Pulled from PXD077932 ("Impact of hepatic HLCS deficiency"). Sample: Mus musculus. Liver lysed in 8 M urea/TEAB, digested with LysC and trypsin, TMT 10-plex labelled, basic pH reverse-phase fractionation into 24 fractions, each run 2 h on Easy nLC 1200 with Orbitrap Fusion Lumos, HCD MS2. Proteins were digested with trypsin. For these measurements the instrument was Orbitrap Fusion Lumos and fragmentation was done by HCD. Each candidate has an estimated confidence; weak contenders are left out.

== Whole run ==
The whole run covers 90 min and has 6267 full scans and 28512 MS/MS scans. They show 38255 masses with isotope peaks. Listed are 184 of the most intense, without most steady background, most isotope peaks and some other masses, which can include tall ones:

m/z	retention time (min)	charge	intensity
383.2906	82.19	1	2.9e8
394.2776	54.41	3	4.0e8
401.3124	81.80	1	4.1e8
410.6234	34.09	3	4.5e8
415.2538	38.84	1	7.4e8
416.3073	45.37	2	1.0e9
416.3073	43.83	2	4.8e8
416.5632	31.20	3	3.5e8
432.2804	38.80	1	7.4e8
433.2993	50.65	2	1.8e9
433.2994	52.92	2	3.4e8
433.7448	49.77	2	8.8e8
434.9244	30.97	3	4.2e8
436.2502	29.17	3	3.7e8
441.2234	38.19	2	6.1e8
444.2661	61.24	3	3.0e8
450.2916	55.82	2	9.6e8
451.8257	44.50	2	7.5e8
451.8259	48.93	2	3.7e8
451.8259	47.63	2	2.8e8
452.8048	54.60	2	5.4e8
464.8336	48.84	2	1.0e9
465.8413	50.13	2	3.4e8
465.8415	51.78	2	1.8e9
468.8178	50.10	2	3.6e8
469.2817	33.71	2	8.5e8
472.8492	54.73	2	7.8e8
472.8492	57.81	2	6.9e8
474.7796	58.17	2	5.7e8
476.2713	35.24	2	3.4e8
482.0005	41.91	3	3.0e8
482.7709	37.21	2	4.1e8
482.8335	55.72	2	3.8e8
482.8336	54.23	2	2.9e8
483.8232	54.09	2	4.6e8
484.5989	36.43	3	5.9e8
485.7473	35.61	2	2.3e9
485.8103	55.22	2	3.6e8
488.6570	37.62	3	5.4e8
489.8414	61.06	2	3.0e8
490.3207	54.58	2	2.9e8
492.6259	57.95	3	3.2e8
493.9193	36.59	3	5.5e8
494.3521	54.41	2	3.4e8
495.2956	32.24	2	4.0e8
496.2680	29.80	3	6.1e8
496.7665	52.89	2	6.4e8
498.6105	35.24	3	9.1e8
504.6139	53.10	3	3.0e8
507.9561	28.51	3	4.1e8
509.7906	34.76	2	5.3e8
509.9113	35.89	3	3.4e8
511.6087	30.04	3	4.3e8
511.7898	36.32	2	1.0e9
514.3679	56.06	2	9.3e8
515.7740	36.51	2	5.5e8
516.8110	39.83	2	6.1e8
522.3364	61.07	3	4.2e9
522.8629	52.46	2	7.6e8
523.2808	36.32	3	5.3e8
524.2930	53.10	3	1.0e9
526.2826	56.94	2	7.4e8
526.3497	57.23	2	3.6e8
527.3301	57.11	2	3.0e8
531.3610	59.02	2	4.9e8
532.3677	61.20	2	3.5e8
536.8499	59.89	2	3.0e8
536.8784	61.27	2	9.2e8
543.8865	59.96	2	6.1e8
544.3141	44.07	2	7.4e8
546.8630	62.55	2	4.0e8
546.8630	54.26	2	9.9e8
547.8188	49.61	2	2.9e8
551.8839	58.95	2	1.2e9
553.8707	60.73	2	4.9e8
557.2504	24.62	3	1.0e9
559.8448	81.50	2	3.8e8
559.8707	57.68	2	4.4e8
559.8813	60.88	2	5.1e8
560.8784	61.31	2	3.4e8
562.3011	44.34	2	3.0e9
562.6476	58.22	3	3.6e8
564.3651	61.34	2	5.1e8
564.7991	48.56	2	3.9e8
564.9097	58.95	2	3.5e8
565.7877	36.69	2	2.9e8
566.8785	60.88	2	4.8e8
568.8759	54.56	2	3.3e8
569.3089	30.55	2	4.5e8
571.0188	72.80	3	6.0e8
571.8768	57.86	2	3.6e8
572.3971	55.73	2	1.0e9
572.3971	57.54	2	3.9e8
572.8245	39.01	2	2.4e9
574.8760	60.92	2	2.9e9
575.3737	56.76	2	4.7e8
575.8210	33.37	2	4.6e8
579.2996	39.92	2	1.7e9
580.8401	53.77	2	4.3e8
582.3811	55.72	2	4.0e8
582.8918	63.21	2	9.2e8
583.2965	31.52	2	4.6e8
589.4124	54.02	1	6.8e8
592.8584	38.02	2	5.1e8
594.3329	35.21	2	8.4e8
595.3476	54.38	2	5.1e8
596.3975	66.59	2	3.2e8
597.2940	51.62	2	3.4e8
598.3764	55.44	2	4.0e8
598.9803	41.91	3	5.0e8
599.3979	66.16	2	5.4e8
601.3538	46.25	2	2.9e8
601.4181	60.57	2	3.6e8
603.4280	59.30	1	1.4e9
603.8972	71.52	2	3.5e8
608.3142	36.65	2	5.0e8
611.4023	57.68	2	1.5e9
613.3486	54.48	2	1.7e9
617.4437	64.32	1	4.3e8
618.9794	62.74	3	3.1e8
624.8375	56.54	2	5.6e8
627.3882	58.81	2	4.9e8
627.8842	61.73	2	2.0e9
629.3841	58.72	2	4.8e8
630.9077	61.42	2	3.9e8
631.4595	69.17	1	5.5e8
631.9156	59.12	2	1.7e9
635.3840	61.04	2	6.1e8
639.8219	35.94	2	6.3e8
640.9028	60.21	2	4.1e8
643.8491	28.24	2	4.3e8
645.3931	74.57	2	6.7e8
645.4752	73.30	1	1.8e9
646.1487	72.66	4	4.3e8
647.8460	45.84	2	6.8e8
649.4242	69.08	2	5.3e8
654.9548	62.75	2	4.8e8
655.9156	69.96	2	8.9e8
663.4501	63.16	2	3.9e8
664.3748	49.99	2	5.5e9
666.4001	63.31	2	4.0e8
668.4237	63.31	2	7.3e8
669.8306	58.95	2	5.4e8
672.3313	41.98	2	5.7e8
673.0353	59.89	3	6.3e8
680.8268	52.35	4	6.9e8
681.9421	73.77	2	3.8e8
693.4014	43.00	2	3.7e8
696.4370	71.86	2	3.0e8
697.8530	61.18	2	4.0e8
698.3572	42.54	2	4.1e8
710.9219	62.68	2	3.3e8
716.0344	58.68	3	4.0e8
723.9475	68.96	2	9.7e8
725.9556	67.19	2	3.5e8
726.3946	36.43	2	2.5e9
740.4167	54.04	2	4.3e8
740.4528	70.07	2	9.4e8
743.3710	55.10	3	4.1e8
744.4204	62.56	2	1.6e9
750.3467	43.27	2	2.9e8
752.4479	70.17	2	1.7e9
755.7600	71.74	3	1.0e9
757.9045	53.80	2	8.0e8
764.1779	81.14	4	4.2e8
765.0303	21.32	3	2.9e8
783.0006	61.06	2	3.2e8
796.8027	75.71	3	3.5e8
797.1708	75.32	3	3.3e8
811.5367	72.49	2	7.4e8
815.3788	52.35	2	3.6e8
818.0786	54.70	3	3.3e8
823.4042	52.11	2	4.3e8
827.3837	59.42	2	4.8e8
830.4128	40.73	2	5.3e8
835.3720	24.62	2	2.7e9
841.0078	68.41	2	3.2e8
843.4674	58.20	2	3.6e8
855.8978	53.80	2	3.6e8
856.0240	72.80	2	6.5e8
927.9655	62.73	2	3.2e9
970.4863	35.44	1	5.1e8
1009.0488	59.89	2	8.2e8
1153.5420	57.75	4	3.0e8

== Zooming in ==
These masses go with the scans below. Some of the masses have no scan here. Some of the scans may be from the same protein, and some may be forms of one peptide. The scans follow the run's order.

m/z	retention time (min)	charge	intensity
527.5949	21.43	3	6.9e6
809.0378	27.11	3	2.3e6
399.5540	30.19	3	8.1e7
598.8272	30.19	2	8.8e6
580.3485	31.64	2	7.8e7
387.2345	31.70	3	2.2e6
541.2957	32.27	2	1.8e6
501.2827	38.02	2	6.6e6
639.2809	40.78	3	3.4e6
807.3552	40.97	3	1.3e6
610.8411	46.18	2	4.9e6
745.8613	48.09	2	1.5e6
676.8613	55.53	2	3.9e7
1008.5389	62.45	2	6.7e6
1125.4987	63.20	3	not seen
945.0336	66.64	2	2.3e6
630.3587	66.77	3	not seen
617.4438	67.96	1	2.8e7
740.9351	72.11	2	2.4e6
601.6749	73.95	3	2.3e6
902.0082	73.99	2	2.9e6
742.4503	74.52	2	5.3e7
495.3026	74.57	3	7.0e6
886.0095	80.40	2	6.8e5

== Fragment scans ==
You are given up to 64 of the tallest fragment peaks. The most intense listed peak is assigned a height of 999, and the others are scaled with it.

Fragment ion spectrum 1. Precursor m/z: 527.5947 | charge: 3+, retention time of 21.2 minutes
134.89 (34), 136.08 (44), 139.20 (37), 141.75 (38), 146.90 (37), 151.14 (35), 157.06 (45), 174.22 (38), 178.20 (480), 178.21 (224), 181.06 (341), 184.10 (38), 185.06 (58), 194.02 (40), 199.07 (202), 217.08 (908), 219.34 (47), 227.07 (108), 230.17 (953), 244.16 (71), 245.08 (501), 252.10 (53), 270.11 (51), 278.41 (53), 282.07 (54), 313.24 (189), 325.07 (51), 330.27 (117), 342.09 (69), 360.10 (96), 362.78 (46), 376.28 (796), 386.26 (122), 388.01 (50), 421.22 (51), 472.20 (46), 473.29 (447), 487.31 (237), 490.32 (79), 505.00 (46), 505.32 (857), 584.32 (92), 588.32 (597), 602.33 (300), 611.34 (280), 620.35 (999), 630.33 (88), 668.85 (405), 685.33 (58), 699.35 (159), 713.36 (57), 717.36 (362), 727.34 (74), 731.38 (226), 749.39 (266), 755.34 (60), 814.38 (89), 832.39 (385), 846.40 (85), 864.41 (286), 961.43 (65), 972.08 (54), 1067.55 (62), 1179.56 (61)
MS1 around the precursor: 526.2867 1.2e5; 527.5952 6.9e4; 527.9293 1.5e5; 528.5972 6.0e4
Peptide: DEDK[+229.1629]DEDEK[+229.1629]
ID confidence: confident, 99%
Source protein: Ubiquitin-protein ligase E3A (Ube3a, O08759)
Fragment matches: [(620.35, "y3"), (230.17, "cleaved tag"), (217.08, "a2"), (505.32, "y2"), (376.28, "y1"), (588.32, "DK[+229.1629]D internal"), (245.08, "b2"), (473.29, "DK[+229.1629] internal"), (668.85, "y7++"), (832.39, "b5"), (717.36, "b4"), (602.33, "y3-H2O"), (864.41, "y5"), (611.34, "y6++"), (749.39, "y4"), (487.31, "y2-H2O"), (731.38, "y4-H2O"), (699.35, "b4-H2O"), (227.07, "b2-H2O"), (360.10, "b3"), (814.38, "b5-H2O"), (846.40, "y5-H2O"), (244.16, "y2-H2O++"), (342.09, "b3-H2O"), (961.43, "b6")]

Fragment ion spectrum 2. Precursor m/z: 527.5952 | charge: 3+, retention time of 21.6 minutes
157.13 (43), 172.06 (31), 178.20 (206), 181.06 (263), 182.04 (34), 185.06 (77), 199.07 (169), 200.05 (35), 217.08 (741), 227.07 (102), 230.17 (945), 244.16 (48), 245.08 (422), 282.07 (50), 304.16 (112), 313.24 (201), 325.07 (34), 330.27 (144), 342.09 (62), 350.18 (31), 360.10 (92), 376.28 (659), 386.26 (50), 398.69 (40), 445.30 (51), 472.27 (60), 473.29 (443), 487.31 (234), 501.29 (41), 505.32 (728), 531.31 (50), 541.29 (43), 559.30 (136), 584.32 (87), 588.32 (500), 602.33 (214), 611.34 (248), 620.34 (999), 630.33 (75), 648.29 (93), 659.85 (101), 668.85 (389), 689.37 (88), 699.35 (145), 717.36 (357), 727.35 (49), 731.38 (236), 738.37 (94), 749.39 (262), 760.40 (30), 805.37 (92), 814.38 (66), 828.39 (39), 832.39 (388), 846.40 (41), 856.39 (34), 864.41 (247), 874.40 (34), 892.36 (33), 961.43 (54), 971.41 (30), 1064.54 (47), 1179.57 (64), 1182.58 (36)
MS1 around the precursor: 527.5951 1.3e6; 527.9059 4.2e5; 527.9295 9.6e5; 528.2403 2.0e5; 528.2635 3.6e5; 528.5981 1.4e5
Same precursor as scan 1 and at about the same time. The peaks in common include that scan's b6, y1, y2, y3, y4, y5, y6++ and y7++.
Peptide: DEDK[+229.1629]DEDEK[+229.1629]
ID confidence: confident, 99%
Source protein: Ubiquitin-protein ligase E3A (Ube3a, O08759)
Fragment matches: [(620.34, "y3"), (230.17, "cleaved tag"), (217.08, "a2"), (505.32, "y2"), (376.28, "y1"), (588.32, "DK[+229.1629]D internal"), (473.29, "DK[+229.1629] internal"), (245.08, "b2"), (668.85, "y7++"), (832.39, "b5"), (717.36, "b4"), (749.39, "y4"), (611.34, "y6++"), (864.41, "y5"), (731.38, "y4-H2O"), (487.31, "y2-H2O"), (602.33, "y3-H2O"), (699.35, "b4-H2O"), (227.07, "b2-H2O"), (659.85, "y7-H2O++"), (360.10, "b3"), (689.37, "a4"), (814.38, "b5-H2O"), (342.09, "b3-H2O"), (961.43, "b6"), (445.30, "DK[+229.1629]-CO internal"), (244.16, "y2-H2O++"), (846.40, "y5-H2O"), (350.18, "b4-H2O++")]

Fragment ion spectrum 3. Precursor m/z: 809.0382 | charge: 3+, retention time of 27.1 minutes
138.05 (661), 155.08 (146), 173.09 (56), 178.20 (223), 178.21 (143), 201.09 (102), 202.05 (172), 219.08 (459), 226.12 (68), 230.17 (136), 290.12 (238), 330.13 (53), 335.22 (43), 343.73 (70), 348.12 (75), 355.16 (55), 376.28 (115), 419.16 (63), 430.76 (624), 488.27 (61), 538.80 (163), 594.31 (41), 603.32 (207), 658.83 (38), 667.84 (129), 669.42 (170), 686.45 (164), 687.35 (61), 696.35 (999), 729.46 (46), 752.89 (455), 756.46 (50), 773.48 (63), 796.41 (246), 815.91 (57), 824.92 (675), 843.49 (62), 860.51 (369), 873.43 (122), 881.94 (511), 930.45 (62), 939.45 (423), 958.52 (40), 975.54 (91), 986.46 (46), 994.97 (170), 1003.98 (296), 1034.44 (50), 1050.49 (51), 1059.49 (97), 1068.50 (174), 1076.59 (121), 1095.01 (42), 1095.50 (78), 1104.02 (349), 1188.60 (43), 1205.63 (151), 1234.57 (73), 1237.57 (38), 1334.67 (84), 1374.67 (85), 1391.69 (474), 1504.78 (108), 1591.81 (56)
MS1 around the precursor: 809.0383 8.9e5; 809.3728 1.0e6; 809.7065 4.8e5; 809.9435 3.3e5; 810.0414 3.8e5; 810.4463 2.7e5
Peptide: AM[+15.9949]AEEDNGSIGEETDSSPGRK[+229.1629]
ID confidence: confident, 99%
Source protein: Stromal interaction molecule 1 (Stim1, P70302)
Fragment matches: [(696.35, "y11++"), (824.92, "y14++"), (430.76, "y6++"), (881.94, "y15++"), (1391.69, "y11"), (219.08, "b2"), (752.89, "y12++"), (939.45, "y16++"), (860.51, "y6"), (1104.02, "y19++"), (1003.98, "y17++"), (796.41, "y13++"), (290.12, "b3"), (603.32, "y9++"), (1068.50, "y18++"), (669.42, "y4-NH3"), (994.97, "y17-H2O++"), (686.45, "y4"), (538.80, "y8++"), (1205.63, "y9"), (155.08, "b2-CH4SO"), (230.17, "cleaved tag"), (667.84, "y10++"), (873.43, "y15-NH3++"), (1076.59, "y8"), (376.28, "y1"), (1504.78, "y12"), (201.09, "AE internal"), (1059.49, "y18-H2O++"), (975.54, "y7"), (1374.67, "y11-NH3"), (1334.67, "y10"), (1095.50, "y19-NH3++"), (348.12, "M[+15.9949]AE internal"), (343.73, "y4++"), (226.12, "b3-CH4SO"), (419.16, "b4"), (773.48, "y5"), (843.49, "y6-NH3"), (930.45, "y16-H2O++"), (687.35, "y11-H2O++"), (488.27, "y7++"), (815.91, "y14-H2O++"), (173.09, "AE-CO internal"), (1591.81, "y13"), (355.16, "b4-CH4SO"), (330.13, "AEE internal"), (756.46, "y5-NH3"), (1188.60, "y9-NH3"), (335.22, "y4-NH3++"), (1095.01, "y19-H2O++"), (594.31, "y9-H2O++"), (958.52, "y7-NH3"), (658.83, "y10-H2O++")]

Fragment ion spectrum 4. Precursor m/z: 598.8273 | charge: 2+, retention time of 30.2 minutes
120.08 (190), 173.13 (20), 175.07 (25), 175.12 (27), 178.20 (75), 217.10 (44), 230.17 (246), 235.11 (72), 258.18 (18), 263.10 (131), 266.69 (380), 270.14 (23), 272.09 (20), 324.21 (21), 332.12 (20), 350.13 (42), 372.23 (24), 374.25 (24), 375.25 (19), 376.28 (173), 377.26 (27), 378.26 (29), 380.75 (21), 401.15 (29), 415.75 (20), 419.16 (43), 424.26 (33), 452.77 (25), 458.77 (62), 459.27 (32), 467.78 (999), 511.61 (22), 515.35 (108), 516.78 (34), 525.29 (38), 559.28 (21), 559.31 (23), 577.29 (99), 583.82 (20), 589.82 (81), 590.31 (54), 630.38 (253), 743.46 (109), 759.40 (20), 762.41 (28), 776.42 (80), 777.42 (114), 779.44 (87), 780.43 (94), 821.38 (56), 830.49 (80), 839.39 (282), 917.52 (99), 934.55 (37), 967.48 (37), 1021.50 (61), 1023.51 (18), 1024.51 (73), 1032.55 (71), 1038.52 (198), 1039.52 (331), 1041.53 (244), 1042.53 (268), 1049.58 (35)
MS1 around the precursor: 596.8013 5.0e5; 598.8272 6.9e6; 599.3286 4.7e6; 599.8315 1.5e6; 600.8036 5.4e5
Peptide: FDSSLDRK[+229.1629]
ID confidence: confident, 98%
Source protein: Peptidyl-prolyl cis-trans isomerase FKBP4 (Fkbp4, P30416)
Fragment matches: [(467.78, "y6++"), (630.38, "y3-NH3"), (230.17, "cleaved tag"), (120.08, "immonium F"), (376.28, "y1"), (263.10, "b2"), (743.46, "y4-NH3"), (515.35, "y2-NH3"), (917.52, "y6-NH3"), (589.82, "p-H2O++"), (830.49, "y5-NH3"), (235.11, "a2"), (1032.55, "y7-NH3"), (458.77, "y6-H2O++"), (821.38, "b7"), (590.31, "p-NH3++"), (419.16, "b4-H2O"), (350.13, "b3"), (525.29, "y7++"), (934.55, "y6"), (1049.58, "y7"), (516.78, "y7-NH3++"), (424.26, "y5++"), (459.27, "y6-NH3++"), (175.07, "SS internal"), (372.23, "y4-NH3++"), (380.75, "y4++"), (332.12, "b3-H2O"), (415.75, "y5-NH3++")]

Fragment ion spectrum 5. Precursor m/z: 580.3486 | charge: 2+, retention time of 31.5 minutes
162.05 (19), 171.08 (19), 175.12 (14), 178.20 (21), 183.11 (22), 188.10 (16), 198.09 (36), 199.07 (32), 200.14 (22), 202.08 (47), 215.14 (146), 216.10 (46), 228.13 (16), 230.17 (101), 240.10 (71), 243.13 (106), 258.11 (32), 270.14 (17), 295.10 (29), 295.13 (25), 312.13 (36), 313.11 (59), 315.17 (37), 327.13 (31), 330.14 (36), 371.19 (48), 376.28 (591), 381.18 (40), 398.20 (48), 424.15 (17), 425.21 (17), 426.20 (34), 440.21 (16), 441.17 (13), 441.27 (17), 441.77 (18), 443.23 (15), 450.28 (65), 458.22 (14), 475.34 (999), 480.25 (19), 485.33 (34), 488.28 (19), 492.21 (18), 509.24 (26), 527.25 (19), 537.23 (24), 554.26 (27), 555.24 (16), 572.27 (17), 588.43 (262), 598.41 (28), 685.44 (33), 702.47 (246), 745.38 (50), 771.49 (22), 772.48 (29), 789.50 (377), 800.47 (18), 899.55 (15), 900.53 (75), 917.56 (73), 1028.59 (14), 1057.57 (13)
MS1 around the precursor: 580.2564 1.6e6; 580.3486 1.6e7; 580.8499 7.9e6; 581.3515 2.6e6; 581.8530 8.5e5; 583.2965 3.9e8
Peptide: LEQSNIVK[+229.1629]
ID confidence: confident, 99%
Source protein: Peptidyl-prolyl cis-trans isomerase FKBP4 (Fkbp4, P30416)
Fragment matches: [(475.34, "y2"), (376.28, "y1"), (789.50, "y5"), (588.43, "y3"), (702.47, "y4"), (215.14, "a2"), (243.13, "b2"), (230.17, "cleaved tag"), (900.53, "y6-NH3"), (917.56, "y6"), (240.10, "EQ-H2O internal"), (450.28, "y6-H2O++"), (371.19, "b3"), (202.08, "SN internal"), (216.10, "QS internal"), (315.17, "SNI internal"), (330.14, "QSN internal"), (312.13, "QSN-H2O internal"), (198.09, "QS-H2O internal"), (685.44, "y4-NH3"), (258.11, "EQ internal"), (772.48, "y5-NH3"), (554.26, "b5-H2O"), (771.49, "y5-H2O"), (200.14, "NI-CO internal"), (572.27, "b5"), (188.10, "QS-CO internal"), (555.24, "b5-NH3"), (440.21, "b4-H2O"), (228.13, "NI internal"), (899.55, "y6-H2O"), (443.23, "QSNI internal"), (458.22, "b4"), (1028.59, "y7-H2O")]

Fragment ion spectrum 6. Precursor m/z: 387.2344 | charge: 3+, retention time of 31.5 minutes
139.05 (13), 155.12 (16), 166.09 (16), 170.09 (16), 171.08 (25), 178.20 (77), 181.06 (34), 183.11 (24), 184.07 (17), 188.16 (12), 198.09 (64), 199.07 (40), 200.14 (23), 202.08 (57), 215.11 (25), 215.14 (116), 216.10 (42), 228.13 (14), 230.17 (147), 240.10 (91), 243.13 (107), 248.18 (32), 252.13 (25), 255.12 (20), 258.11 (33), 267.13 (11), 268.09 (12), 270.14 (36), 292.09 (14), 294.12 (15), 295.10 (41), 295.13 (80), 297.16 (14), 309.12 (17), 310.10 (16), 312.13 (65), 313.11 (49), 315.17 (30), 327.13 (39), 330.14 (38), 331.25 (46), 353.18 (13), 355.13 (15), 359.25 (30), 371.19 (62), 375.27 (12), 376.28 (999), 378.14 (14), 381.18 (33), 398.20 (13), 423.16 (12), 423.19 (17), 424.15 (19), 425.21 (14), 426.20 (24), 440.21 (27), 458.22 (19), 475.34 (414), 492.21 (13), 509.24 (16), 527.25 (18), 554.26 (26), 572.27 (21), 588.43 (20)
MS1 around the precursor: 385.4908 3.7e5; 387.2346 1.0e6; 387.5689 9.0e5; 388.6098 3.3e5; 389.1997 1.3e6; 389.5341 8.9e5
The same neutral mass as scan 5, in a different charge state and at about the same time. Recurring here: scan 5's b2, b3, b4, b5, y1, y2 and y3.
Peptide: LEQSNIVK[+229.1629]
ID confidence: confident, 99%
Source protein: Peptidyl-prolyl cis-trans isomerase FKBP4 (Fkbp4, P30416)
Fragment matches: [(376.28, "y1"), (475.34, "y2"), (230.17, "cleaved tag"), (215.14, "a2"), (243.13, "b2"), (240.10, "EQ-H2O internal"), (312.13, "QSN-H2O internal"), (198.09, "QS-H2O internal"), (371.19, "b3"), (202.08, "SN internal"), (216.10, "QS internal"), (330.14, "QSN internal"), (258.11, "EQ internal"), (315.17, "SNI internal"), (359.25, "y1-NH3"), (440.21, "b4-H2O"), (554.26, "b5-H2O"), (200.14, "NI-CO internal"), (572.27, "b5"), (588.43, "y3"), (458.22, "b4"), (184.07, "SN-H2O internal"), (228.13, "NI internal"), (297.16, "SNI-H2O internal"), (353.18, "b3-H2O")]

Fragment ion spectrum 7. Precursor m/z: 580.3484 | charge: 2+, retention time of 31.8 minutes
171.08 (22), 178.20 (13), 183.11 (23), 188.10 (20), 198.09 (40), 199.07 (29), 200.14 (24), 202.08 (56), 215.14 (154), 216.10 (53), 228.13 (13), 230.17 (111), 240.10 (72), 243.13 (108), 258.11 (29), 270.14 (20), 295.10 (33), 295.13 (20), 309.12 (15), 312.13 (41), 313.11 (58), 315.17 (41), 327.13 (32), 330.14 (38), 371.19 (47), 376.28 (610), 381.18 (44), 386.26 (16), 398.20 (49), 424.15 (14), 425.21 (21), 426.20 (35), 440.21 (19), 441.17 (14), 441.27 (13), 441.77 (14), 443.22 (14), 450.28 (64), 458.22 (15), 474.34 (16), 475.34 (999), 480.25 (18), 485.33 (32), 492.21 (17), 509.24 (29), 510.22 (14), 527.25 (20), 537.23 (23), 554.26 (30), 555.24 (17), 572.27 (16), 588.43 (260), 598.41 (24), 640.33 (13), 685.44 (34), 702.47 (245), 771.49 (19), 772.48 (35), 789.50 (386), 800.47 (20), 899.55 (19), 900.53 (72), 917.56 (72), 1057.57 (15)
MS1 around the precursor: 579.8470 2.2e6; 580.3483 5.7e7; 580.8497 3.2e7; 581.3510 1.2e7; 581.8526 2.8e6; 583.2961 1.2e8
Same precursor as scan 5 and at about the same time. The peaks in common include scan 5's b4, b5, y1, y2, y3, y4, y5 and y6.
Peptide: LEQSNIVK[+229.1629]
ID confidence: confident, 99%
Source protein: Peptidyl-prolyl cis-trans isomerase FKBP4 (Fkbp4, P30416)
Fragment matches: [(475.34, "y2"), (376.28, "y1"), (789.50, "y5"), (588.43, "y3"), (702.47, "y4"), (215.14, "a2"), (230.17, "cleaved tag"), (243.13, "b2"), (900.53, "y6-NH3"), (240.10, "EQ-H2O internal"), (917.56, "y6"), (450.28, "y6-H2O++"), (202.08, "SN internal"), (216.10, "QS internal"), (371.19, "b3"), (312.13, "QSN-H2O internal"), (315.17, "SNI internal"), (198.09, "QS-H2O internal"), (330.14, "QSN internal"), (772.48, "y5-NH3"), (685.44, "y4-NH3"), (554.26, "b5-H2O"), (258.11, "EQ internal"), (200.14, "NI-CO internal"), (188.10, "QS-CO internal"), (771.49, "y5-H2O"), (440.21, "b4-H2O"), (899.55, "y6-H2O"), (555.24, "b5-NH3"), (572.27, "b5"), (458.22, "b4"), (443.22, "QSNI internal"), (228.13, "NI internal")]

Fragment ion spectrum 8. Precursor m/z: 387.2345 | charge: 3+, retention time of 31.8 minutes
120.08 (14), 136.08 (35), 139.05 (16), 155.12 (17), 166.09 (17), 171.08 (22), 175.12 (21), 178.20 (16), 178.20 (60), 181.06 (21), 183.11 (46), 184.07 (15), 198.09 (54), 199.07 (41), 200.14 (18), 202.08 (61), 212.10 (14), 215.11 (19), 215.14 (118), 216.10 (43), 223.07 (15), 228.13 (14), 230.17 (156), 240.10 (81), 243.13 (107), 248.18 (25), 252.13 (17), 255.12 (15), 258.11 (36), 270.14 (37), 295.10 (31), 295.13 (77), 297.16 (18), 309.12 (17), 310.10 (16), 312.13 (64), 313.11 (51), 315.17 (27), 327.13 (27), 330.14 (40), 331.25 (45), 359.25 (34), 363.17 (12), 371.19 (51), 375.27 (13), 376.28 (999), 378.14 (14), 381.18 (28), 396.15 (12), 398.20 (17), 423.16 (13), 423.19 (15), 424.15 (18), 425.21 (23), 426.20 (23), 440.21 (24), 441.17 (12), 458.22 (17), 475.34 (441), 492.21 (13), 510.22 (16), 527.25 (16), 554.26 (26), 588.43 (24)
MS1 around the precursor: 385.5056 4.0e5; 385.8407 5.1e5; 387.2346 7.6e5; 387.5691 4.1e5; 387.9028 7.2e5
Same precursor as scan 6 and at about the same time. Shared peaks include scan 6's b2, b3, b4, y1, y2 and y3.
Peptide: LEQSNIVK[+229.1629]
ID confidence: confident, 99%
Source protein: Peptidyl-prolyl cis-trans isomerase FKBP4 (Fkbp4, P30416)
Fragment matches: [(376.28, "y1"), (475.34, "y2"), (230.17, "cleaved tag"), (215.14, "a2"), (243.13, "b2"), (240.10, "EQ-H2O internal"), (312.13, "QSN-H2O internal"), (202.08, "SN internal"), (198.09, "QS-H2O internal"), (371.19, "b3"), (216.10, "QS internal"), (330.14, "QSN internal"), (258.11, "EQ internal"), (359.25, "y1-NH3"), (315.17, "SNI internal"), (554.26, "b5-H2O"), (588.43, "y3"), (440.21, "b4-H2O"), (200.14, "NI-CO internal"), (297.16, "SNI-H2O internal"), (458.22, "b4"), (184.07, "SN-H2O internal"), (228.13, "NI internal")]

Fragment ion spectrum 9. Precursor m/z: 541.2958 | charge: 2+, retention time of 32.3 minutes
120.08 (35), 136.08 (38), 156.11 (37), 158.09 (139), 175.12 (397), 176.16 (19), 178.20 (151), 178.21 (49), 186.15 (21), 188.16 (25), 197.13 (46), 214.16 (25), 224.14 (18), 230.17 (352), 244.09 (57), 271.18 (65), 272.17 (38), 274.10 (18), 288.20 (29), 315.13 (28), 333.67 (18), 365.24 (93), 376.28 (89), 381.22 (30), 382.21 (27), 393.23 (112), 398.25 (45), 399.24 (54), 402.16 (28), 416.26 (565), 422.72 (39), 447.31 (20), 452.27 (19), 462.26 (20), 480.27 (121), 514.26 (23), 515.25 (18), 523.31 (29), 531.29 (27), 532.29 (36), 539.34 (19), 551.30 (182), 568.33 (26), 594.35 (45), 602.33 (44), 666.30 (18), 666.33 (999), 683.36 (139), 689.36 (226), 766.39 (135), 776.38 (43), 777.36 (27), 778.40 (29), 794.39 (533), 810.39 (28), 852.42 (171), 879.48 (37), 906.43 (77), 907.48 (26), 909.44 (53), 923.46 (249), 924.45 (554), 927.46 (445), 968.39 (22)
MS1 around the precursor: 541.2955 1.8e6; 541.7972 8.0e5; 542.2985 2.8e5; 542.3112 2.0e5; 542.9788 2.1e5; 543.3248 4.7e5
Peptide: [+229.1629]-YSADQIR
ID confidence: confident, 99%
Source protein: Ubiquitin-protein ligase E3A (Ube3a, O08759)
Fragment matches: [(666.33, "b4"), (416.26, "y3"), (794.39, "b5"), (175.12, "y1"), (230.17, "cleaved tag"), (689.36, "y6"), (551.30, "b3"), (158.09, "y1-NH3"), (766.39, "a5"), (480.27, "b2"), (393.23, "b1"), (365.24, "a1"), (271.18, "y2-NH3"), (244.09, "DQ internal"), (399.24, "y3-NH3"), (398.25, "y3-H2O"), (602.33, "y5"), (776.38, "b5-H2O"), (136.08, "immonium Y"), (879.48, "a6"), (532.29, "p-H2O++"), (288.20, "y2"), (523.31, "a3"), (315.13, "ADQ internal"), (402.16, "SADQ internal"), (777.36, "b5-NH3"), (531.29, "y4"), (907.48, "b6"), (514.26, "y4-NH3"), (462.26, "b2-H2O"), (452.27, "a2"), (274.10, "SAD internal")]

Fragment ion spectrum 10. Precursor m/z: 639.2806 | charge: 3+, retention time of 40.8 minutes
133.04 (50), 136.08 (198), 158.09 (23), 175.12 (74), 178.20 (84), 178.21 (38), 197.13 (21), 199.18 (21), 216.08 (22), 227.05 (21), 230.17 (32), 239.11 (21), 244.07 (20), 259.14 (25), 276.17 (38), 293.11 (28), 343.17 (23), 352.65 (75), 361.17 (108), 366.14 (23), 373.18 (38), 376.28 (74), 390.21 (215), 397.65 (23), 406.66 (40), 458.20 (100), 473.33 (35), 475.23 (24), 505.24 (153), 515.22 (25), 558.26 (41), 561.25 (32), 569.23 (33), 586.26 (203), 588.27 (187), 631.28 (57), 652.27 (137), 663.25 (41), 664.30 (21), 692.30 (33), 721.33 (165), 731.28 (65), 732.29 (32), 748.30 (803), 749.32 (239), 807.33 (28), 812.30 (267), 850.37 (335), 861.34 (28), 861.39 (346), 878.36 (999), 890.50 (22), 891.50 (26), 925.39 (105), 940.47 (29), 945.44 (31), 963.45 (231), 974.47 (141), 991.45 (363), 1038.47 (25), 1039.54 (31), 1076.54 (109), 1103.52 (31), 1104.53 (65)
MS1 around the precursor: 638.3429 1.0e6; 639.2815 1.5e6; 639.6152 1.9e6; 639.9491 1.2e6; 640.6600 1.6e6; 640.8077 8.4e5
Peptide: ADRDQYELLC[+57.0215]M[+15.9949]DNTR
ID confidence: confident, 99%
Source protein: Inhibitor of carbonic anhydrase (Inhca, Q9DBD0)
Fragment matches: [(878.36, "b7"), (748.30, "y6-CH4SO"), (991.45, "b8"), (861.39, "y7-CH4SO"), (850.37, "a7"), (812.30, "y6"), (749.32, "b6"), (963.45, "a8"), (390.21, "y3"), (586.26, "b5"), (136.08, "immonium Y"), (588.27, "y5-CH4SO"), (721.33, "a6"), (505.24, "y4"), (974.47, "y8-CH4SO"), (652.27, "y5"), (1076.54, "a9"), (925.39, "y7"), (458.20, "b4"), (175.12, "y1"), (1104.53, "b9"), (133.04, "immonium C(cam)"), (558.26, "a5"), (406.66, "y6++"), (373.18, "y3-NH3"), (276.17, "y2"), (569.23, "b5-NH3"), (732.29, "b6-NH3"), (1103.52, "y9-CH4SO"), (861.34, "b7-NH3"), (293.11, "YE internal"), (259.14, "y2-NH3"), (515.22, "DRDQ internal"), (1038.47, "y8"), (343.17, "b3"), (158.09, "y1-NH3"), (397.65, "y6-H2O++")]

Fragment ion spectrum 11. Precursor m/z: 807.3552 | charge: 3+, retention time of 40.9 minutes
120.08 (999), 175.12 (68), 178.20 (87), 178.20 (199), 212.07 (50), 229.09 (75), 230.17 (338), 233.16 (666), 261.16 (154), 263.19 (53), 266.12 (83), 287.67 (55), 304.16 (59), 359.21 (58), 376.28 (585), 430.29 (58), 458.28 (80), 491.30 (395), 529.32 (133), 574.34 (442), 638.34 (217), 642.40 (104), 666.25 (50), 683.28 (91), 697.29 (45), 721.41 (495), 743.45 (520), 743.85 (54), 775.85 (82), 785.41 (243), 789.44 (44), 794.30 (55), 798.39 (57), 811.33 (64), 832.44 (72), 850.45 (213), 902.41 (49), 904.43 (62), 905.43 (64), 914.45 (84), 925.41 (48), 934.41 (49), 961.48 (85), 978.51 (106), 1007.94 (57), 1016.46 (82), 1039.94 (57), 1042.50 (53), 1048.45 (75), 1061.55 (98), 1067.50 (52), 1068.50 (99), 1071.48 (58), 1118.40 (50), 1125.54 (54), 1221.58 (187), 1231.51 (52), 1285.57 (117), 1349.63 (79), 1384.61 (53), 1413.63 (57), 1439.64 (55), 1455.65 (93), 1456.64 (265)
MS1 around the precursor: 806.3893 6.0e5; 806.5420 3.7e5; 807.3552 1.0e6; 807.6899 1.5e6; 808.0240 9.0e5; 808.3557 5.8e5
Peptide: no reliable match

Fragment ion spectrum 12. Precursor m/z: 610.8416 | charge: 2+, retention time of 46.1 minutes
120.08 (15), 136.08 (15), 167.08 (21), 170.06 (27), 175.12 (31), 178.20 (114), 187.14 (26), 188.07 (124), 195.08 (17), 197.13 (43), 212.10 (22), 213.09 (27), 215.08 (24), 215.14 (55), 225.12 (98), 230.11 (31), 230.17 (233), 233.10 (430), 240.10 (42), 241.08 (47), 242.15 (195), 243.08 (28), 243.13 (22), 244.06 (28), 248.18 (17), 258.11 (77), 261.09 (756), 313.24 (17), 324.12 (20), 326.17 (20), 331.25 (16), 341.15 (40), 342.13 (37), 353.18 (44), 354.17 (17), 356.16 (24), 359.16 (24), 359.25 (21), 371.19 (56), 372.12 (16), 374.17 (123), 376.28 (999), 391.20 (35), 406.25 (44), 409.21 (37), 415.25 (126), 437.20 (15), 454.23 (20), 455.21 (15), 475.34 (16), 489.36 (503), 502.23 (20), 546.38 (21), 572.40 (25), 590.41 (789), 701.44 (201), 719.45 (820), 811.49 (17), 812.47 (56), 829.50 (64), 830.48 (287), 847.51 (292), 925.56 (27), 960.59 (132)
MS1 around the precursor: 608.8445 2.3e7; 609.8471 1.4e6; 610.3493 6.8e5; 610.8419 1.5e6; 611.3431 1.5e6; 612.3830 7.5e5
Peptide: [+42.0106]-M[+15.9949]ALQETLK[+229.1629]
ID confidence: possible, 60%
Runners-up: [+42.0106]-M[+15.9949]ALEQTLK[+229.1629] (unlikely, 15%)
These differ by one swap of neighbours.
Fragment matches for the first candidate: [(376.28, "y1"), (719.45, "y4"), (590.41, "y3"), (261.09, "b2"), (489.36, "y2"), (233.10, "a2"), (847.51, "y5"), (830.48, "y5-NH3"), (230.17, "cleaved tag"), (701.44, "y4-H2O"), (242.15, "LQ internal"), (960.59, "y6"), (415.25, "y5-H2O++"), (374.17, "b3"), (258.11, "QE internal"), (829.50, "y5-H2O"), (371.19, "LQE internal"), (215.14, "TL internal"), (353.18, "LQE-H2O internal"), (197.13, "TL-H2O internal"), (240.10, "QE-H2O internal"), (341.15, "QET-H2O internal"), (230.11, "QE-CO internal"), (243.08, "b2-H2O"), (187.14, "TL-CO internal"), (572.40, "y3-H2O"), (356.16, "b3-H2O"), (359.16, "QET internal"), (359.25, "y1-NH3"), (502.23, "b4")]

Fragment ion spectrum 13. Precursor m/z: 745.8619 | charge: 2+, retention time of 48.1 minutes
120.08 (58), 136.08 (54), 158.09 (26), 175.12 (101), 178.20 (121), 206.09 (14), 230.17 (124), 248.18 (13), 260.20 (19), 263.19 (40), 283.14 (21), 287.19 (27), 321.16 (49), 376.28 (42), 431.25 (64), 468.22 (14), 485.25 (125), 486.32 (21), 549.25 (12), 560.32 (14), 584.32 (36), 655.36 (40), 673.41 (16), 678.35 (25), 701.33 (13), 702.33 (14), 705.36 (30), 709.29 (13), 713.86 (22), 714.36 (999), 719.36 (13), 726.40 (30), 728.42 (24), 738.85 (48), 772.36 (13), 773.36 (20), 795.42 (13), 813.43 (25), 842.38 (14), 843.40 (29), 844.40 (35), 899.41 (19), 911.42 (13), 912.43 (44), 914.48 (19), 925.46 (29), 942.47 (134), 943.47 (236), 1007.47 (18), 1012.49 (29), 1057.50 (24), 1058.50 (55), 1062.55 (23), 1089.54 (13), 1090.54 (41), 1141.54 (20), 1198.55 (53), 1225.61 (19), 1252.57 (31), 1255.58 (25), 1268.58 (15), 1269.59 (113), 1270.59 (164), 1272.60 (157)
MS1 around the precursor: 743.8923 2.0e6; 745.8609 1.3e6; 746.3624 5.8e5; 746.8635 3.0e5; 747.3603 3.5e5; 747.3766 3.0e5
Peptide: [+229.1629]-GM[+15.9949]DVAASEFYR
ID confidence: confident, 99%
Source protein: Alpha-enolase (Eno1, P17182) (or a close relative)
Fragment matches: [(942.47, "y8"), (485.25, "y3"), (230.17, "cleaved tag"), (175.12, "y1"), (120.08, "immonium F"), (136.08, "immonium Y"), (321.16, "y2-NH3"), (655.36, "b5-CH4SO"), (584.32, "b4-CH4SO"), (726.40, "b6-CH4SO"), (843.40, "y7"), (287.19, "b1"), (158.09, "y1-NH3"), (813.43, "b7-CH4SO"), (1057.50, "y9"), (713.86, "p-CH4SO++"), (468.22, "y3-NH3"), (719.36, "b5"), (772.36, "y6"), (701.33, "y5"), (1089.54, "b9-CH4SO"), (549.25, "b3")]

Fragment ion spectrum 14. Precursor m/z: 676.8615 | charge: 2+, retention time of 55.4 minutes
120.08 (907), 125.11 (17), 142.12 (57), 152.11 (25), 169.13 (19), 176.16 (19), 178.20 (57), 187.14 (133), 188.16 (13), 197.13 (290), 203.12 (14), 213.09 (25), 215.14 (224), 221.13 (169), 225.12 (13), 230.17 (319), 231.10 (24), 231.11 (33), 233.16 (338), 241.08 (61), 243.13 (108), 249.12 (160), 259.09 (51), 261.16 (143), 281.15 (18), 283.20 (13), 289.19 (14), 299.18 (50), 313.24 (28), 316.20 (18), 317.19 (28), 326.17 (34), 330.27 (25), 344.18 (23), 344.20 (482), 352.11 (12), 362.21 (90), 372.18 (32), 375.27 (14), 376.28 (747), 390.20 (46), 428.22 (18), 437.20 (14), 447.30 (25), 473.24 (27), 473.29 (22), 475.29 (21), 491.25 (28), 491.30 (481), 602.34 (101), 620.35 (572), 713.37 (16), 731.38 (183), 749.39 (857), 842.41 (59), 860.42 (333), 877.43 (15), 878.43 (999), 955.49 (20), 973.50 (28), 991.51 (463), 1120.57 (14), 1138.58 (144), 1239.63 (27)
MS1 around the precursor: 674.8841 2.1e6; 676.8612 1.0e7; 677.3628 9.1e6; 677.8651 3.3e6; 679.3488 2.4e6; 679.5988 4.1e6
Peptide: LTFLEEEDK[+229.1629]
ID confidence: confident, 99%
Source protein: Dipeptidyl peptidase 3 (Dpp3, Q99KK7)
Fragment matches: [(878.43, "y5"), (120.08, "immonium F"), (749.39, "y4"), (376.28, "y1"), (620.35, "y3"), (344.20, "b3-H2O"), (491.30, "y2"), (991.51, "y6"), (233.16, "FL-CO internal"), (860.42, "y5-H2O"), (230.17, "cleaved tag"), (197.13, "b2-H2O"), (215.14, "b2"), (731.38, "y4-H2O"), (221.13, "TF-CO internal"), (249.12, "TF internal"), (1138.58, "y7"), (261.16, "FL internal"), (187.14, "a2"), (243.13, "LE internal"), (602.34, "y3-H2O"), (362.21, "b3"), (241.08, "EE-H2O internal"), (259.09, "EE internal"), (390.20, "FLE internal"), (231.11, "TF-H2O internal"), (372.18, "LEE internal"), (491.25, "TFLE internal"), (973.50, "y6-H2O"), (1239.63, "y8"), (447.30, "a4"), (231.10, "EE-CO internal"), (473.29, "y2-H2O"), (475.29, "b4"), (1120.57, "y7-H2O"), (225.12, "LE-H2O internal")]

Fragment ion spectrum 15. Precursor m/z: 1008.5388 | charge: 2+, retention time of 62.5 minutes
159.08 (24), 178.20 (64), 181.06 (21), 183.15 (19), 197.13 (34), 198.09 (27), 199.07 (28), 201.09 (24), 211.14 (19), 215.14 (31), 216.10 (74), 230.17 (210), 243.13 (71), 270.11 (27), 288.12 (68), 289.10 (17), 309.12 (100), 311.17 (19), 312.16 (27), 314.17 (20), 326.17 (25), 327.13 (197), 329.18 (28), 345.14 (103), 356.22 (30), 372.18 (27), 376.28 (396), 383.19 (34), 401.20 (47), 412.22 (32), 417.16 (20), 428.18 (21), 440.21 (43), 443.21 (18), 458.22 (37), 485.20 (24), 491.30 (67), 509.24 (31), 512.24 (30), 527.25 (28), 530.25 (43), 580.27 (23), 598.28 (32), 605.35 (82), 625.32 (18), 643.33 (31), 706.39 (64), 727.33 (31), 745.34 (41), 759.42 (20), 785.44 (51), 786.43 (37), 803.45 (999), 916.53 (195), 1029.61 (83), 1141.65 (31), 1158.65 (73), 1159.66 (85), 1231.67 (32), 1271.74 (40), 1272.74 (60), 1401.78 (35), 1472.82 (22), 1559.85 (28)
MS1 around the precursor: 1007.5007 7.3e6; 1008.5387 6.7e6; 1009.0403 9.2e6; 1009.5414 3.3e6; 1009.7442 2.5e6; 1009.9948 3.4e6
Peptide: ESQISAEIELLPTNDK[+229.1629]
ID confidence: confident, 99%
Source protein: AP-2 complex subunit mu (Ap2m1, P84091)
Fragment matches: [(803.45, "y5"), (376.28, "y1"), (230.17, "cleaved tag"), (327.13, "b3-H2O"), (916.53, "y6"), (345.14, "b3"), (1159.66, "y8 isotope"), (1029.61, "y7"), (605.35, "y3"), (216.10, "SQ internal"), (1158.65, "y8"), (243.13, "EI internal"), (288.12, "SAE internal"), (491.30, "y2"), (706.39, "y4"), (1272.74, "y9 isotope"), (785.44, "y5-H2O"), (401.20, "ISAE internal"), (440.21, "b4-H2O"), (745.34, "b7"), (1271.74, "y9"), (458.22, "b4"), (598.28, "b6-H2O"), (727.33, "b7-H2O"), (215.14, "EI-CO internal"), (356.22, "IEL internal"), (199.07, "b2-H2O"), (329.18, "SQI internal"), (527.25, "b5-H2O"), (270.11, "SAE-H2O internal"), (198.09, "SQ-H2O internal"), (372.18, "EIE internal"), (159.08, "SA internal"), (201.09, "AE internal"), (428.18, "PTND internal"), (314.17, "AEI internal"), (211.14, "LP internal"), (183.15, "LP-CO internal"), (311.17, "SQI-H2O internal"), (443.21, "AEIE internal")]

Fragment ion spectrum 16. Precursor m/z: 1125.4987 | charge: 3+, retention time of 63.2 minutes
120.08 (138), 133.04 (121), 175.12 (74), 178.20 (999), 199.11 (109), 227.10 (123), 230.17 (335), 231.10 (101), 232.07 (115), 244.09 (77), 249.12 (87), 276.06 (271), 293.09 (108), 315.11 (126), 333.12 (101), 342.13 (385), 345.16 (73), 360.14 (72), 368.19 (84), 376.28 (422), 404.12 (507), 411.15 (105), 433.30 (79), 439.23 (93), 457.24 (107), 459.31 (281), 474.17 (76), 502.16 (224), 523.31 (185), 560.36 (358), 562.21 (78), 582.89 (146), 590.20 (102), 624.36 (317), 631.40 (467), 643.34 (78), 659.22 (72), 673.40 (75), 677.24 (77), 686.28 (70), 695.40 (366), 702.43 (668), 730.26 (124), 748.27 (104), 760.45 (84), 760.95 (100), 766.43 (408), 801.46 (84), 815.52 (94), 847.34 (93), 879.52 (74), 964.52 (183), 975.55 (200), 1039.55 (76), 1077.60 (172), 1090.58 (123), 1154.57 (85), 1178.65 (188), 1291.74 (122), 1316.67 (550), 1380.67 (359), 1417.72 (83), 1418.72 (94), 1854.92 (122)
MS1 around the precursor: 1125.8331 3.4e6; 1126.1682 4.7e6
Peptide: C[+57.0215]DQWSAVSGGALAC[+57.0215]ATEETPEDC[+57.0215]IAATM[+15.9949]K[+229.1629]
ID confidence: confident, 99%
Source protein: Inhibitor of carbonic anhydrase (Inhca, Q9DBD0)
Fragment matches: [(702.43, "y5-CH4SO"), (1316.67, "y10-CH4SO"), (404.12, "b3"), (631.40, "y4-CH4SO"), (376.28, "y1"), (766.43, "y5"), (342.13, "PED internal"), (695.40, "y4"), (1380.67, "y10"), (560.36, "y3-CH4SO"), (230.17, "cleaved tag"), (624.36, "y3"), (459.31, "y2-CH4SO"), (276.06, "b2"), (502.16, "PEDC[+57.0215] internal"), (975.55, "y7-CH4SO"), (523.31, "y2"), (315.11, "C[+57.0215]AT-H2O internal"), (730.26, "b6-H2O"), (1090.58, "y8-CH4SO"), (133.04, "a1"), (748.27, "b6"), (590.20, "b4"), (333.12, "C[+57.0215]AT internal"), (815.52, "y6-CH4SO"), (1418.72, "y11-CH4SO isotope"), (847.34, "b7"), (1154.57, "y8"), (1417.72, "y11-CH4SO"), (562.21, "a4"), (677.24, "b5"), (1039.55, "y7"), (879.52, "y6"), (345.16, "WSA internal"), (360.14, "TEE internal"), (659.22, "b5-H2O"), (686.28, "PEDC[+57.0215]IA internal")]

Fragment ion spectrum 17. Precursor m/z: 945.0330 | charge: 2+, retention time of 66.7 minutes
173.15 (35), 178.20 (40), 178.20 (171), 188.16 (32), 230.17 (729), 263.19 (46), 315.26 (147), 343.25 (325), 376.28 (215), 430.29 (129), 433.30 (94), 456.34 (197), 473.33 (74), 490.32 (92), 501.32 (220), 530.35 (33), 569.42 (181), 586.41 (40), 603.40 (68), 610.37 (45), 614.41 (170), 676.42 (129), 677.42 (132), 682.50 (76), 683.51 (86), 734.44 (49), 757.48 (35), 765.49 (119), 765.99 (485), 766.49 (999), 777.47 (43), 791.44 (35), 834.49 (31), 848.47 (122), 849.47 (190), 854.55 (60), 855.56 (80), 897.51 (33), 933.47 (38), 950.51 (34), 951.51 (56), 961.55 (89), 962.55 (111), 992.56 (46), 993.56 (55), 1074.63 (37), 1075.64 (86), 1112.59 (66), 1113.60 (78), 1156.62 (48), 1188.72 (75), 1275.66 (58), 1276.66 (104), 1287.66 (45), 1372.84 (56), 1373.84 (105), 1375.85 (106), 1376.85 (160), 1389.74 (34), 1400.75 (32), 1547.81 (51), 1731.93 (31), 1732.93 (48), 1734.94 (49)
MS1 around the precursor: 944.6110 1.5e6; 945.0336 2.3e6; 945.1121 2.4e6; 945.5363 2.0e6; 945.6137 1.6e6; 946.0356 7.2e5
Peptide: [+229.1629]-LSAIYGGTYMLNK[+229.1629]
ID confidence: confident, 99%
Source protein: Rab GDP dissociation inhibitor beta (Gdi2, Q61598) (or a close relative)
Fragment matches: [(230.17, "cleaved tag"), (343.25, "b1"), (501.32, "b3"), (376.28, "y1"), (614.41, "b4"), (315.26, "a1"), (430.29, "b2"), (490.32, "y2"), (1113.60, "y8 isotope"), (473.33, "a3"), (603.40, "y3"), (1112.59, "y8"), (1275.66, "y9"), (993.56, "b8 isotope"), (734.44, "y4"), (992.56, "b8"), (777.47, "b5"), (586.41, "a4"), (897.51, "y5"), (834.49, "b6")]

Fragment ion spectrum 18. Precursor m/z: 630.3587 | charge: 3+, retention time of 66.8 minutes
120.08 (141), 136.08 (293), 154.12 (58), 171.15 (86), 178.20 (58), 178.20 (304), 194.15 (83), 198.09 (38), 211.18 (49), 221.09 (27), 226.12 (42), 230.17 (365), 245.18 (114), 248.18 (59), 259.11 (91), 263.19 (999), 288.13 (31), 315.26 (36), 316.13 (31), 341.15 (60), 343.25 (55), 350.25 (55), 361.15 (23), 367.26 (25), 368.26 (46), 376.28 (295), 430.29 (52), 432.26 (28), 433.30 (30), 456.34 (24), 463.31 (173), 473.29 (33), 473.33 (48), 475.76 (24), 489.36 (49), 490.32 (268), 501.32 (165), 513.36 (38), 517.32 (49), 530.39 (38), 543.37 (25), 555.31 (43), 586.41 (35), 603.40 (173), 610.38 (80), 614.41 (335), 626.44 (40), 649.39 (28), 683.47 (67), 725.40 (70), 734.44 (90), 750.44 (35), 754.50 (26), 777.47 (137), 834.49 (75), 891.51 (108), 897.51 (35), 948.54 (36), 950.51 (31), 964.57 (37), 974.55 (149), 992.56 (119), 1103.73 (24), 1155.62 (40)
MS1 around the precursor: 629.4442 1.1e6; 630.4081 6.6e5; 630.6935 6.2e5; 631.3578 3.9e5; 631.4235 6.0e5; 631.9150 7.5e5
Same neutral mass as scan 17, in a different charge state and at about the same time. The peaks in common include scan 17's b5, b6, b8, y1, y2, y3, y4 and y5.
Peptide: [+229.1629]-LSAIYGGTYMLNK[+229.1629]
ID confidence: confident, 99%
Source protein: Rab GDP dissociation inhibitor beta (Gdi2, Q61598) (or a close relative)
Fragment matches: [(230.17, "cleaved tag"), (614.41, "b4"), (376.28, "y1"), (136.08, "immonium Y"), (490.32, "y2"), (603.40, "y3"), (501.32, "b3"), (974.55, "b8-H2O"), (777.47, "b5"), (992.56, "b8"), (891.51, "b7"), (734.44, "y4"), (834.49, "b6"), (343.25, "b1"), (430.29, "b2"), (473.33, "a3"), (1155.62, "b9"), (964.57, "a8"), (315.26, "a1"), (897.51, "y5"), (586.41, "a4"), (473.29, "y2-NH3")]

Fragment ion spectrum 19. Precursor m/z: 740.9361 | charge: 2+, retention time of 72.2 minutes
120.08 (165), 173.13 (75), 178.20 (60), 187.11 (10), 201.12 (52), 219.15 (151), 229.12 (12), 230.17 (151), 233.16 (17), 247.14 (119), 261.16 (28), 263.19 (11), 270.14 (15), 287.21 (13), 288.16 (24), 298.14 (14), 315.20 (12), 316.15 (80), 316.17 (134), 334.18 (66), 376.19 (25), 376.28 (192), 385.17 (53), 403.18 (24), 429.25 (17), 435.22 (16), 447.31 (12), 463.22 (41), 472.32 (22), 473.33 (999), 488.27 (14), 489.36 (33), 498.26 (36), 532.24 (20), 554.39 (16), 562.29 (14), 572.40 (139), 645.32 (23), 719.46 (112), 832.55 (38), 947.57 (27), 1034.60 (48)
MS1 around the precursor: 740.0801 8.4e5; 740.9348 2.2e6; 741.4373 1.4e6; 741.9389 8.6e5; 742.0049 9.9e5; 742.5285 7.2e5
Peptide: FVSISDLFVPK[+229.1629]
ID confidence: confident, 99%
Source protein: Rab GDP dissociation inhibitor beta (Gdi2, Q61598)
Fragment matches: [(473.33, "y2"), (376.28, "y1"), (120.08, "immonium F"), (219.15, "a2"), (230.17, "cleaved tag"), (572.40, "y3"), (316.17, "b3-H2O"), (247.14, "b2"), (719.46, "y4"), (316.15, "ISD internal"), (173.13, "SI-CO internal"), (334.18, "b3"), (201.12, "SI internal"), (1034.60, "y7"), (463.22, "SDLF internal"), (832.55, "y5"), (261.16, "LF internal"), (947.57, "y6"), (376.19, "DLF internal"), (288.16, "SIS internal"), (403.18, "SISD internal"), (233.16, "LF-CO internal"), (429.25, "b4-H2O"), (554.39, "y3-H2O"), (270.14, "SIS-H2O internal"), (298.14, "ISD-H2O internal"), (229.12, "DL internal"), (187.11, "VS internal")]

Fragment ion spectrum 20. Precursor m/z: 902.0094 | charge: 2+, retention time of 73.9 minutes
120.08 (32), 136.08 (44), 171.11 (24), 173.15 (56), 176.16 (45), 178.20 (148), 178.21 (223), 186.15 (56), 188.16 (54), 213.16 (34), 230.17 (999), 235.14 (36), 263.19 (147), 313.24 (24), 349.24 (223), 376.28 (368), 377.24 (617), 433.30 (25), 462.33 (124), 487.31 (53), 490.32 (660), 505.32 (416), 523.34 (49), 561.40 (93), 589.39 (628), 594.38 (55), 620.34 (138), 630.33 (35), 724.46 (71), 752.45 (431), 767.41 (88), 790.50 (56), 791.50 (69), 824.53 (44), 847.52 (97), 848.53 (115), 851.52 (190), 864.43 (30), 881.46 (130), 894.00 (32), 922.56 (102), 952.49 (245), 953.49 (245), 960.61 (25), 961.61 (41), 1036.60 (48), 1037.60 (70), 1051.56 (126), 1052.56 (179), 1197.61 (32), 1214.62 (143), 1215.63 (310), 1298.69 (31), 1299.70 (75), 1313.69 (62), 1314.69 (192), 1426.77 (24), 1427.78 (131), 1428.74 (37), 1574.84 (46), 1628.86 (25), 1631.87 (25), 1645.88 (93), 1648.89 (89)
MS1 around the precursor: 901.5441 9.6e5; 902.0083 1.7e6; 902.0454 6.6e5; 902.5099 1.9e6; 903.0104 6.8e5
Peptide: [+229.1629]-FLVYVANFDEK[+229.1629]
ID confidence: confident, 99%
Source protein: Rab GDP dissociation inhibitor beta (Gdi2, Q61598)
Fragment matches: [(230.17, "cleaved tag"), (490.32, "b2"), (589.39, "b3"), (377.24, "b1"), (752.45, "b4"), (505.32, "y2"), (376.28, "y1"), (953.49, "y6 isotope"), (952.49, "y6"), (349.24, "a1"), (851.52, "b5"), (1214.62, "y8"), (620.34, "y3"), (881.46, "y5"), (1051.56, "y7"), (462.33, "a2"), (922.56, "b6"), (561.40, "a3"), (767.41, "y4"), (724.46, "a4"), (1313.69, "y9"), (487.31, "y2-H2O"), (1036.60, "b7"), (136.08, "immonium Y"), (213.16, "LV internal"), (120.08, "immonium F"), (1197.61, "y8-NH3"), (1298.69, "b9"), (864.43, "y5-NH3"), (1426.77, "y10"), (171.11, "VA internal")]

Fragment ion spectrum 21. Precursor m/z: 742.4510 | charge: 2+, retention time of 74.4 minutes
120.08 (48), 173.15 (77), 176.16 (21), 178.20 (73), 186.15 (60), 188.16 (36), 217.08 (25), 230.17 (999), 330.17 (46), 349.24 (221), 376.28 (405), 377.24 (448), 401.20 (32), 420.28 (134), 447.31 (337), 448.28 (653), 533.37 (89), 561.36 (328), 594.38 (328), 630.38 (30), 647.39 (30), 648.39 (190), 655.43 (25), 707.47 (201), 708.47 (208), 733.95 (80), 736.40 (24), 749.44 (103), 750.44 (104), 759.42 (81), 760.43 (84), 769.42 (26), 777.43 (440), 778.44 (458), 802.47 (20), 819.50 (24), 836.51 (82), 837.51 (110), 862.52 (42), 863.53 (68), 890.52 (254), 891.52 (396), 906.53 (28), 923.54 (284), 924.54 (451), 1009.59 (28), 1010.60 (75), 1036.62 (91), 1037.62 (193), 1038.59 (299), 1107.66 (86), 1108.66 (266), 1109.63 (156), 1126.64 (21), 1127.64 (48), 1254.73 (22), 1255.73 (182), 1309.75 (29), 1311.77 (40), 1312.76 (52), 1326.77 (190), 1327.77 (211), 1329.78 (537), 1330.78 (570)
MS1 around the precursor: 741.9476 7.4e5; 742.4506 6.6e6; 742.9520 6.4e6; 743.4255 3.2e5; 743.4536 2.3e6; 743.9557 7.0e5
Peptide: [+229.1629]-FAISELFAK[+229.1629]
ID confidence: confident, 99%
Source protein: Nucleolin (Ncl, P09405)
Fragment matches: [(230.17, "cleaved tag"), (448.28, "b2"), (377.24, "b1"), (777.43, "b5"), (376.28, "y1"), (447.31, "y2"), (561.36, "b3"), (594.38, "y3"), (923.54, "y6"), (890.52, "b6"), (349.24, "a1"), (707.47, "y4"), (648.39, "b4"), (420.28, "a2"), (749.44, "a5"), (1036.62, "y7"), (533.37, "a3"), (1107.66, "y8"), (836.51, "y5"), (759.42, "b5-H2O"), (120.08, "immonium F"), (330.17, "ISE internal"), (862.52, "a6"), (401.20, "AISE internal"), (630.38, "b4-H2O"), (217.08, "SE internal")]

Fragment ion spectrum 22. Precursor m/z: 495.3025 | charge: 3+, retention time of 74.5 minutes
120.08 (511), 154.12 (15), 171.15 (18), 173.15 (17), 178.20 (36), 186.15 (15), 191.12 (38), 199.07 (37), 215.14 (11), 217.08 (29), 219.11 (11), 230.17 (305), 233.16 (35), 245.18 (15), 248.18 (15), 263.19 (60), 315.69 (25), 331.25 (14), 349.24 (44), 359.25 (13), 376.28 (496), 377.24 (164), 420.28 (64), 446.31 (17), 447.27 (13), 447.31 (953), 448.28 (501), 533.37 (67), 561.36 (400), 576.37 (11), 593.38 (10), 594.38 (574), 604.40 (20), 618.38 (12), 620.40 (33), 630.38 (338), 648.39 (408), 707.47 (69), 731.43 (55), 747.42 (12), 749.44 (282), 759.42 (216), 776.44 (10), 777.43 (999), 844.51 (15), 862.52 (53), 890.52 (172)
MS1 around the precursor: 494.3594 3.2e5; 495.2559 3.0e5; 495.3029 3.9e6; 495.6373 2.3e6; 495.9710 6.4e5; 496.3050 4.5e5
The same neutral mass as scan 21, in a different charge state and at about the same time. Shared peaks include that scan's b3, b4, b5, b6, y1, y2, y3 and y4.
Peptide: [+229.1629]-FAISELFAK[+229.1629]
ID confidence: confident, 99%
Source protein: Nucleolin (Ncl, P09405)
Fragment matches: [(777.43, "b5"), (447.31, "y2"), (594.38, "y3"), (120.08, "immonium F"), (448.28, "b2"), (376.28, "y1"), (648.39, "b4"), (561.36, "b3"), (630.38, "b4-H2O"), (230.17, "cleaved tag"), (749.44, "a5"), (759.42, "b5-H2O"), (890.52, "b6"), (377.24, "b1"), (707.47, "y4"), (533.37, "a3"), (420.28, "a2"), (862.52, "a6"), (349.24, "a1"), (191.12, "FA-CO internal"), (199.07, "SE-H2O internal"), (620.40, "a4"), (217.08, "SE internal"), (359.25, "y1-NH3"), (219.11, "FA internal"), (576.37, "y3-H2O")]

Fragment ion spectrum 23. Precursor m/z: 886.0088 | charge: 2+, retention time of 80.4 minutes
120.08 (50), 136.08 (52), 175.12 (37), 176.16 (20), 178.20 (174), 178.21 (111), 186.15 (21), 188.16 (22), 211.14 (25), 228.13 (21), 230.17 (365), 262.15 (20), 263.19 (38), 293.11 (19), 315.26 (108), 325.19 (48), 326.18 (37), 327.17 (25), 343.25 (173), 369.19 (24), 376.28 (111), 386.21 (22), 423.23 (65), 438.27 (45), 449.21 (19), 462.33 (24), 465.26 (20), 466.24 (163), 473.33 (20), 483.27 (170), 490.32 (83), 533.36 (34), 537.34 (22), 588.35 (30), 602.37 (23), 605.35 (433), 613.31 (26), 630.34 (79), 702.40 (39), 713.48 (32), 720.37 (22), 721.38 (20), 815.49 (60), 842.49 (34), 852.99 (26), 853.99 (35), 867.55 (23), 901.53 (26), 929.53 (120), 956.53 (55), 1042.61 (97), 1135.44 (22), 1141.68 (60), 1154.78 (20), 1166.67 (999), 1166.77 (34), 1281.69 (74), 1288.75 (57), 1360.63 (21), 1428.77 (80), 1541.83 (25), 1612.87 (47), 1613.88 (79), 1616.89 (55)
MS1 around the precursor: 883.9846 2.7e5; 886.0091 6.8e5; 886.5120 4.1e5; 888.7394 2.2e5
Peptide: [+229.1629]-LFDPINLVFPPGGR
ID confidence: confident, 99%
Source protein: Conserved oligomeric Golgi complex subunit 5 (Cog5, Q8C0L8)
Fragment matches: [(1166.67, "y11"), (605.35, "b3"), (230.17, "cleaved tag"), (343.25, "b1"), (483.27, "y5"), (466.24, "y5-NH3"), (929.53, "b6"), (315.26, "a1"), (1042.61, "b7"), (490.32, "b2"), (1428.77, "y13"), (630.34, "y6"), (1281.69, "y12"), (1141.68, "b8"), (815.49, "b5"), (1288.75, "b9"), (956.53, "y9"), (120.08, "immonium F"), (325.19, "PIN internal"), (438.27, "PINL internal"), (702.40, "b4"), (175.12, "y1"), (842.49, "y8"), (901.53, "a6"), (613.31, "y6-NH3"), (211.14, "PI internal"), (369.19, "y4-NH3"), (462.33, "a2"), (537.34, "PINLV internal"), (386.21, "y4"), (228.13, "IN internal")]

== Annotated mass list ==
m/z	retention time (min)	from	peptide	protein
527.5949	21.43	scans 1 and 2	DEDK[+229.1629]DEDEK[+229.1629]	Ube3a
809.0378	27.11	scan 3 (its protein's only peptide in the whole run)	AM[+15.9949]AEEDNGSIGEETDSSPGRK[+229.1629]	Stim1 (rests on one peptide)
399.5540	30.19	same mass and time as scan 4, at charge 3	FDSSLDRK[+229.1629]	Fkbp4
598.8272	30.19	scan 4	FDSSLDRK[+229.1629]	Fkbp4
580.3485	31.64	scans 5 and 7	LEQSNIVK[+229.1629]	Fkbp4
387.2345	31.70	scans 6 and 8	LEQSNIVK[+229.1629]	Fkbp4
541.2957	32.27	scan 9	[+229.1629]-YSADQIR	Ube3a
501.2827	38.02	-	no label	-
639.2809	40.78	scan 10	ADRDQYELLC[+57.0215]M[+15.9949]DNTR	Inhca
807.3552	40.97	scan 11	no label	-
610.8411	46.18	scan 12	[+42.0106]-M[+15.9949]ALQETLK[+229.1629] (uncertain)	-
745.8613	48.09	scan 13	[+229.1629]-GM[+15.9949]DVAASEFYR	Eno1 (or a close relative)
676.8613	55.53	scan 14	LTFLEEEDK[+229.1629]	Dpp3
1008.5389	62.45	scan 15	ESQISAEIELLPTNDK[+229.1629]	Ap2m1
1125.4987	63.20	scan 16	C[+57.0215]DQWSAVSGGALAC[+57.0215]ATEETPEDC[+57.0215]IAATM[+15.9949]K[+229.1629]	Inhca
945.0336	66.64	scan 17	[+229.1629]-LSAIYGGTYMLNK[+229.1629]	Gdi2 (or a close relative)
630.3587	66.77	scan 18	[+229.1629]-LSAIYGGTYMLNK[+229.1629]	Gdi2 (or a close relative)
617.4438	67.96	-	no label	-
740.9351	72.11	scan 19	FVSISDLFVPK[+229.1629]	Gdi2
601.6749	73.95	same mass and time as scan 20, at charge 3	[+229.1629]-FLVYVANFDEK[+229.1629]	Gdi2
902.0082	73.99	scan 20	[+229.1629]-FLVYVANFDEK[+229.1629]	Gdi2
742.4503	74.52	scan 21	[+229.1629]-FAISELFAK[+229.1629]	Ncl
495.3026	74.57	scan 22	[+229.1629]-FAISELFAK[+229.1629]	Ncl
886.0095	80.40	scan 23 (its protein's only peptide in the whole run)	[+229.1629]-LFDPINLVFPPGGR	Cog5 (rests on one peptide)

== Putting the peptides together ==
- Scans 1, 2 and 9: 2 peptides of Ubiquitin-protein ligase E3A (Ube3a, O08759). These scans cover residues 180-188 and 326-332 of its 870 residues.
- Scans 4, 5, 6, 7 and 8: 2 peptides of Peptidyl-prolyl cis-trans isomerase FKBP4 (Fkbp4, P30416). These scans cover residues 67-74 and 267-274 of its 458 residues.
- Scans 10 and 16: 2 peptides of Inhibitor of carbonic anhydrase (Inhca, Q9DBD0). These scans cover residues 237-251 and 368-396 of its 700 residues.
- Scans 17, 18, 19 and 20: 3 peptides of Rab GDP dissociation inhibitor beta (Gdi2, Q61598). These scans cover residues 143-153, 241-253 and 380-390 of its 445 residues. 1 of the peptides could also come from a close relative.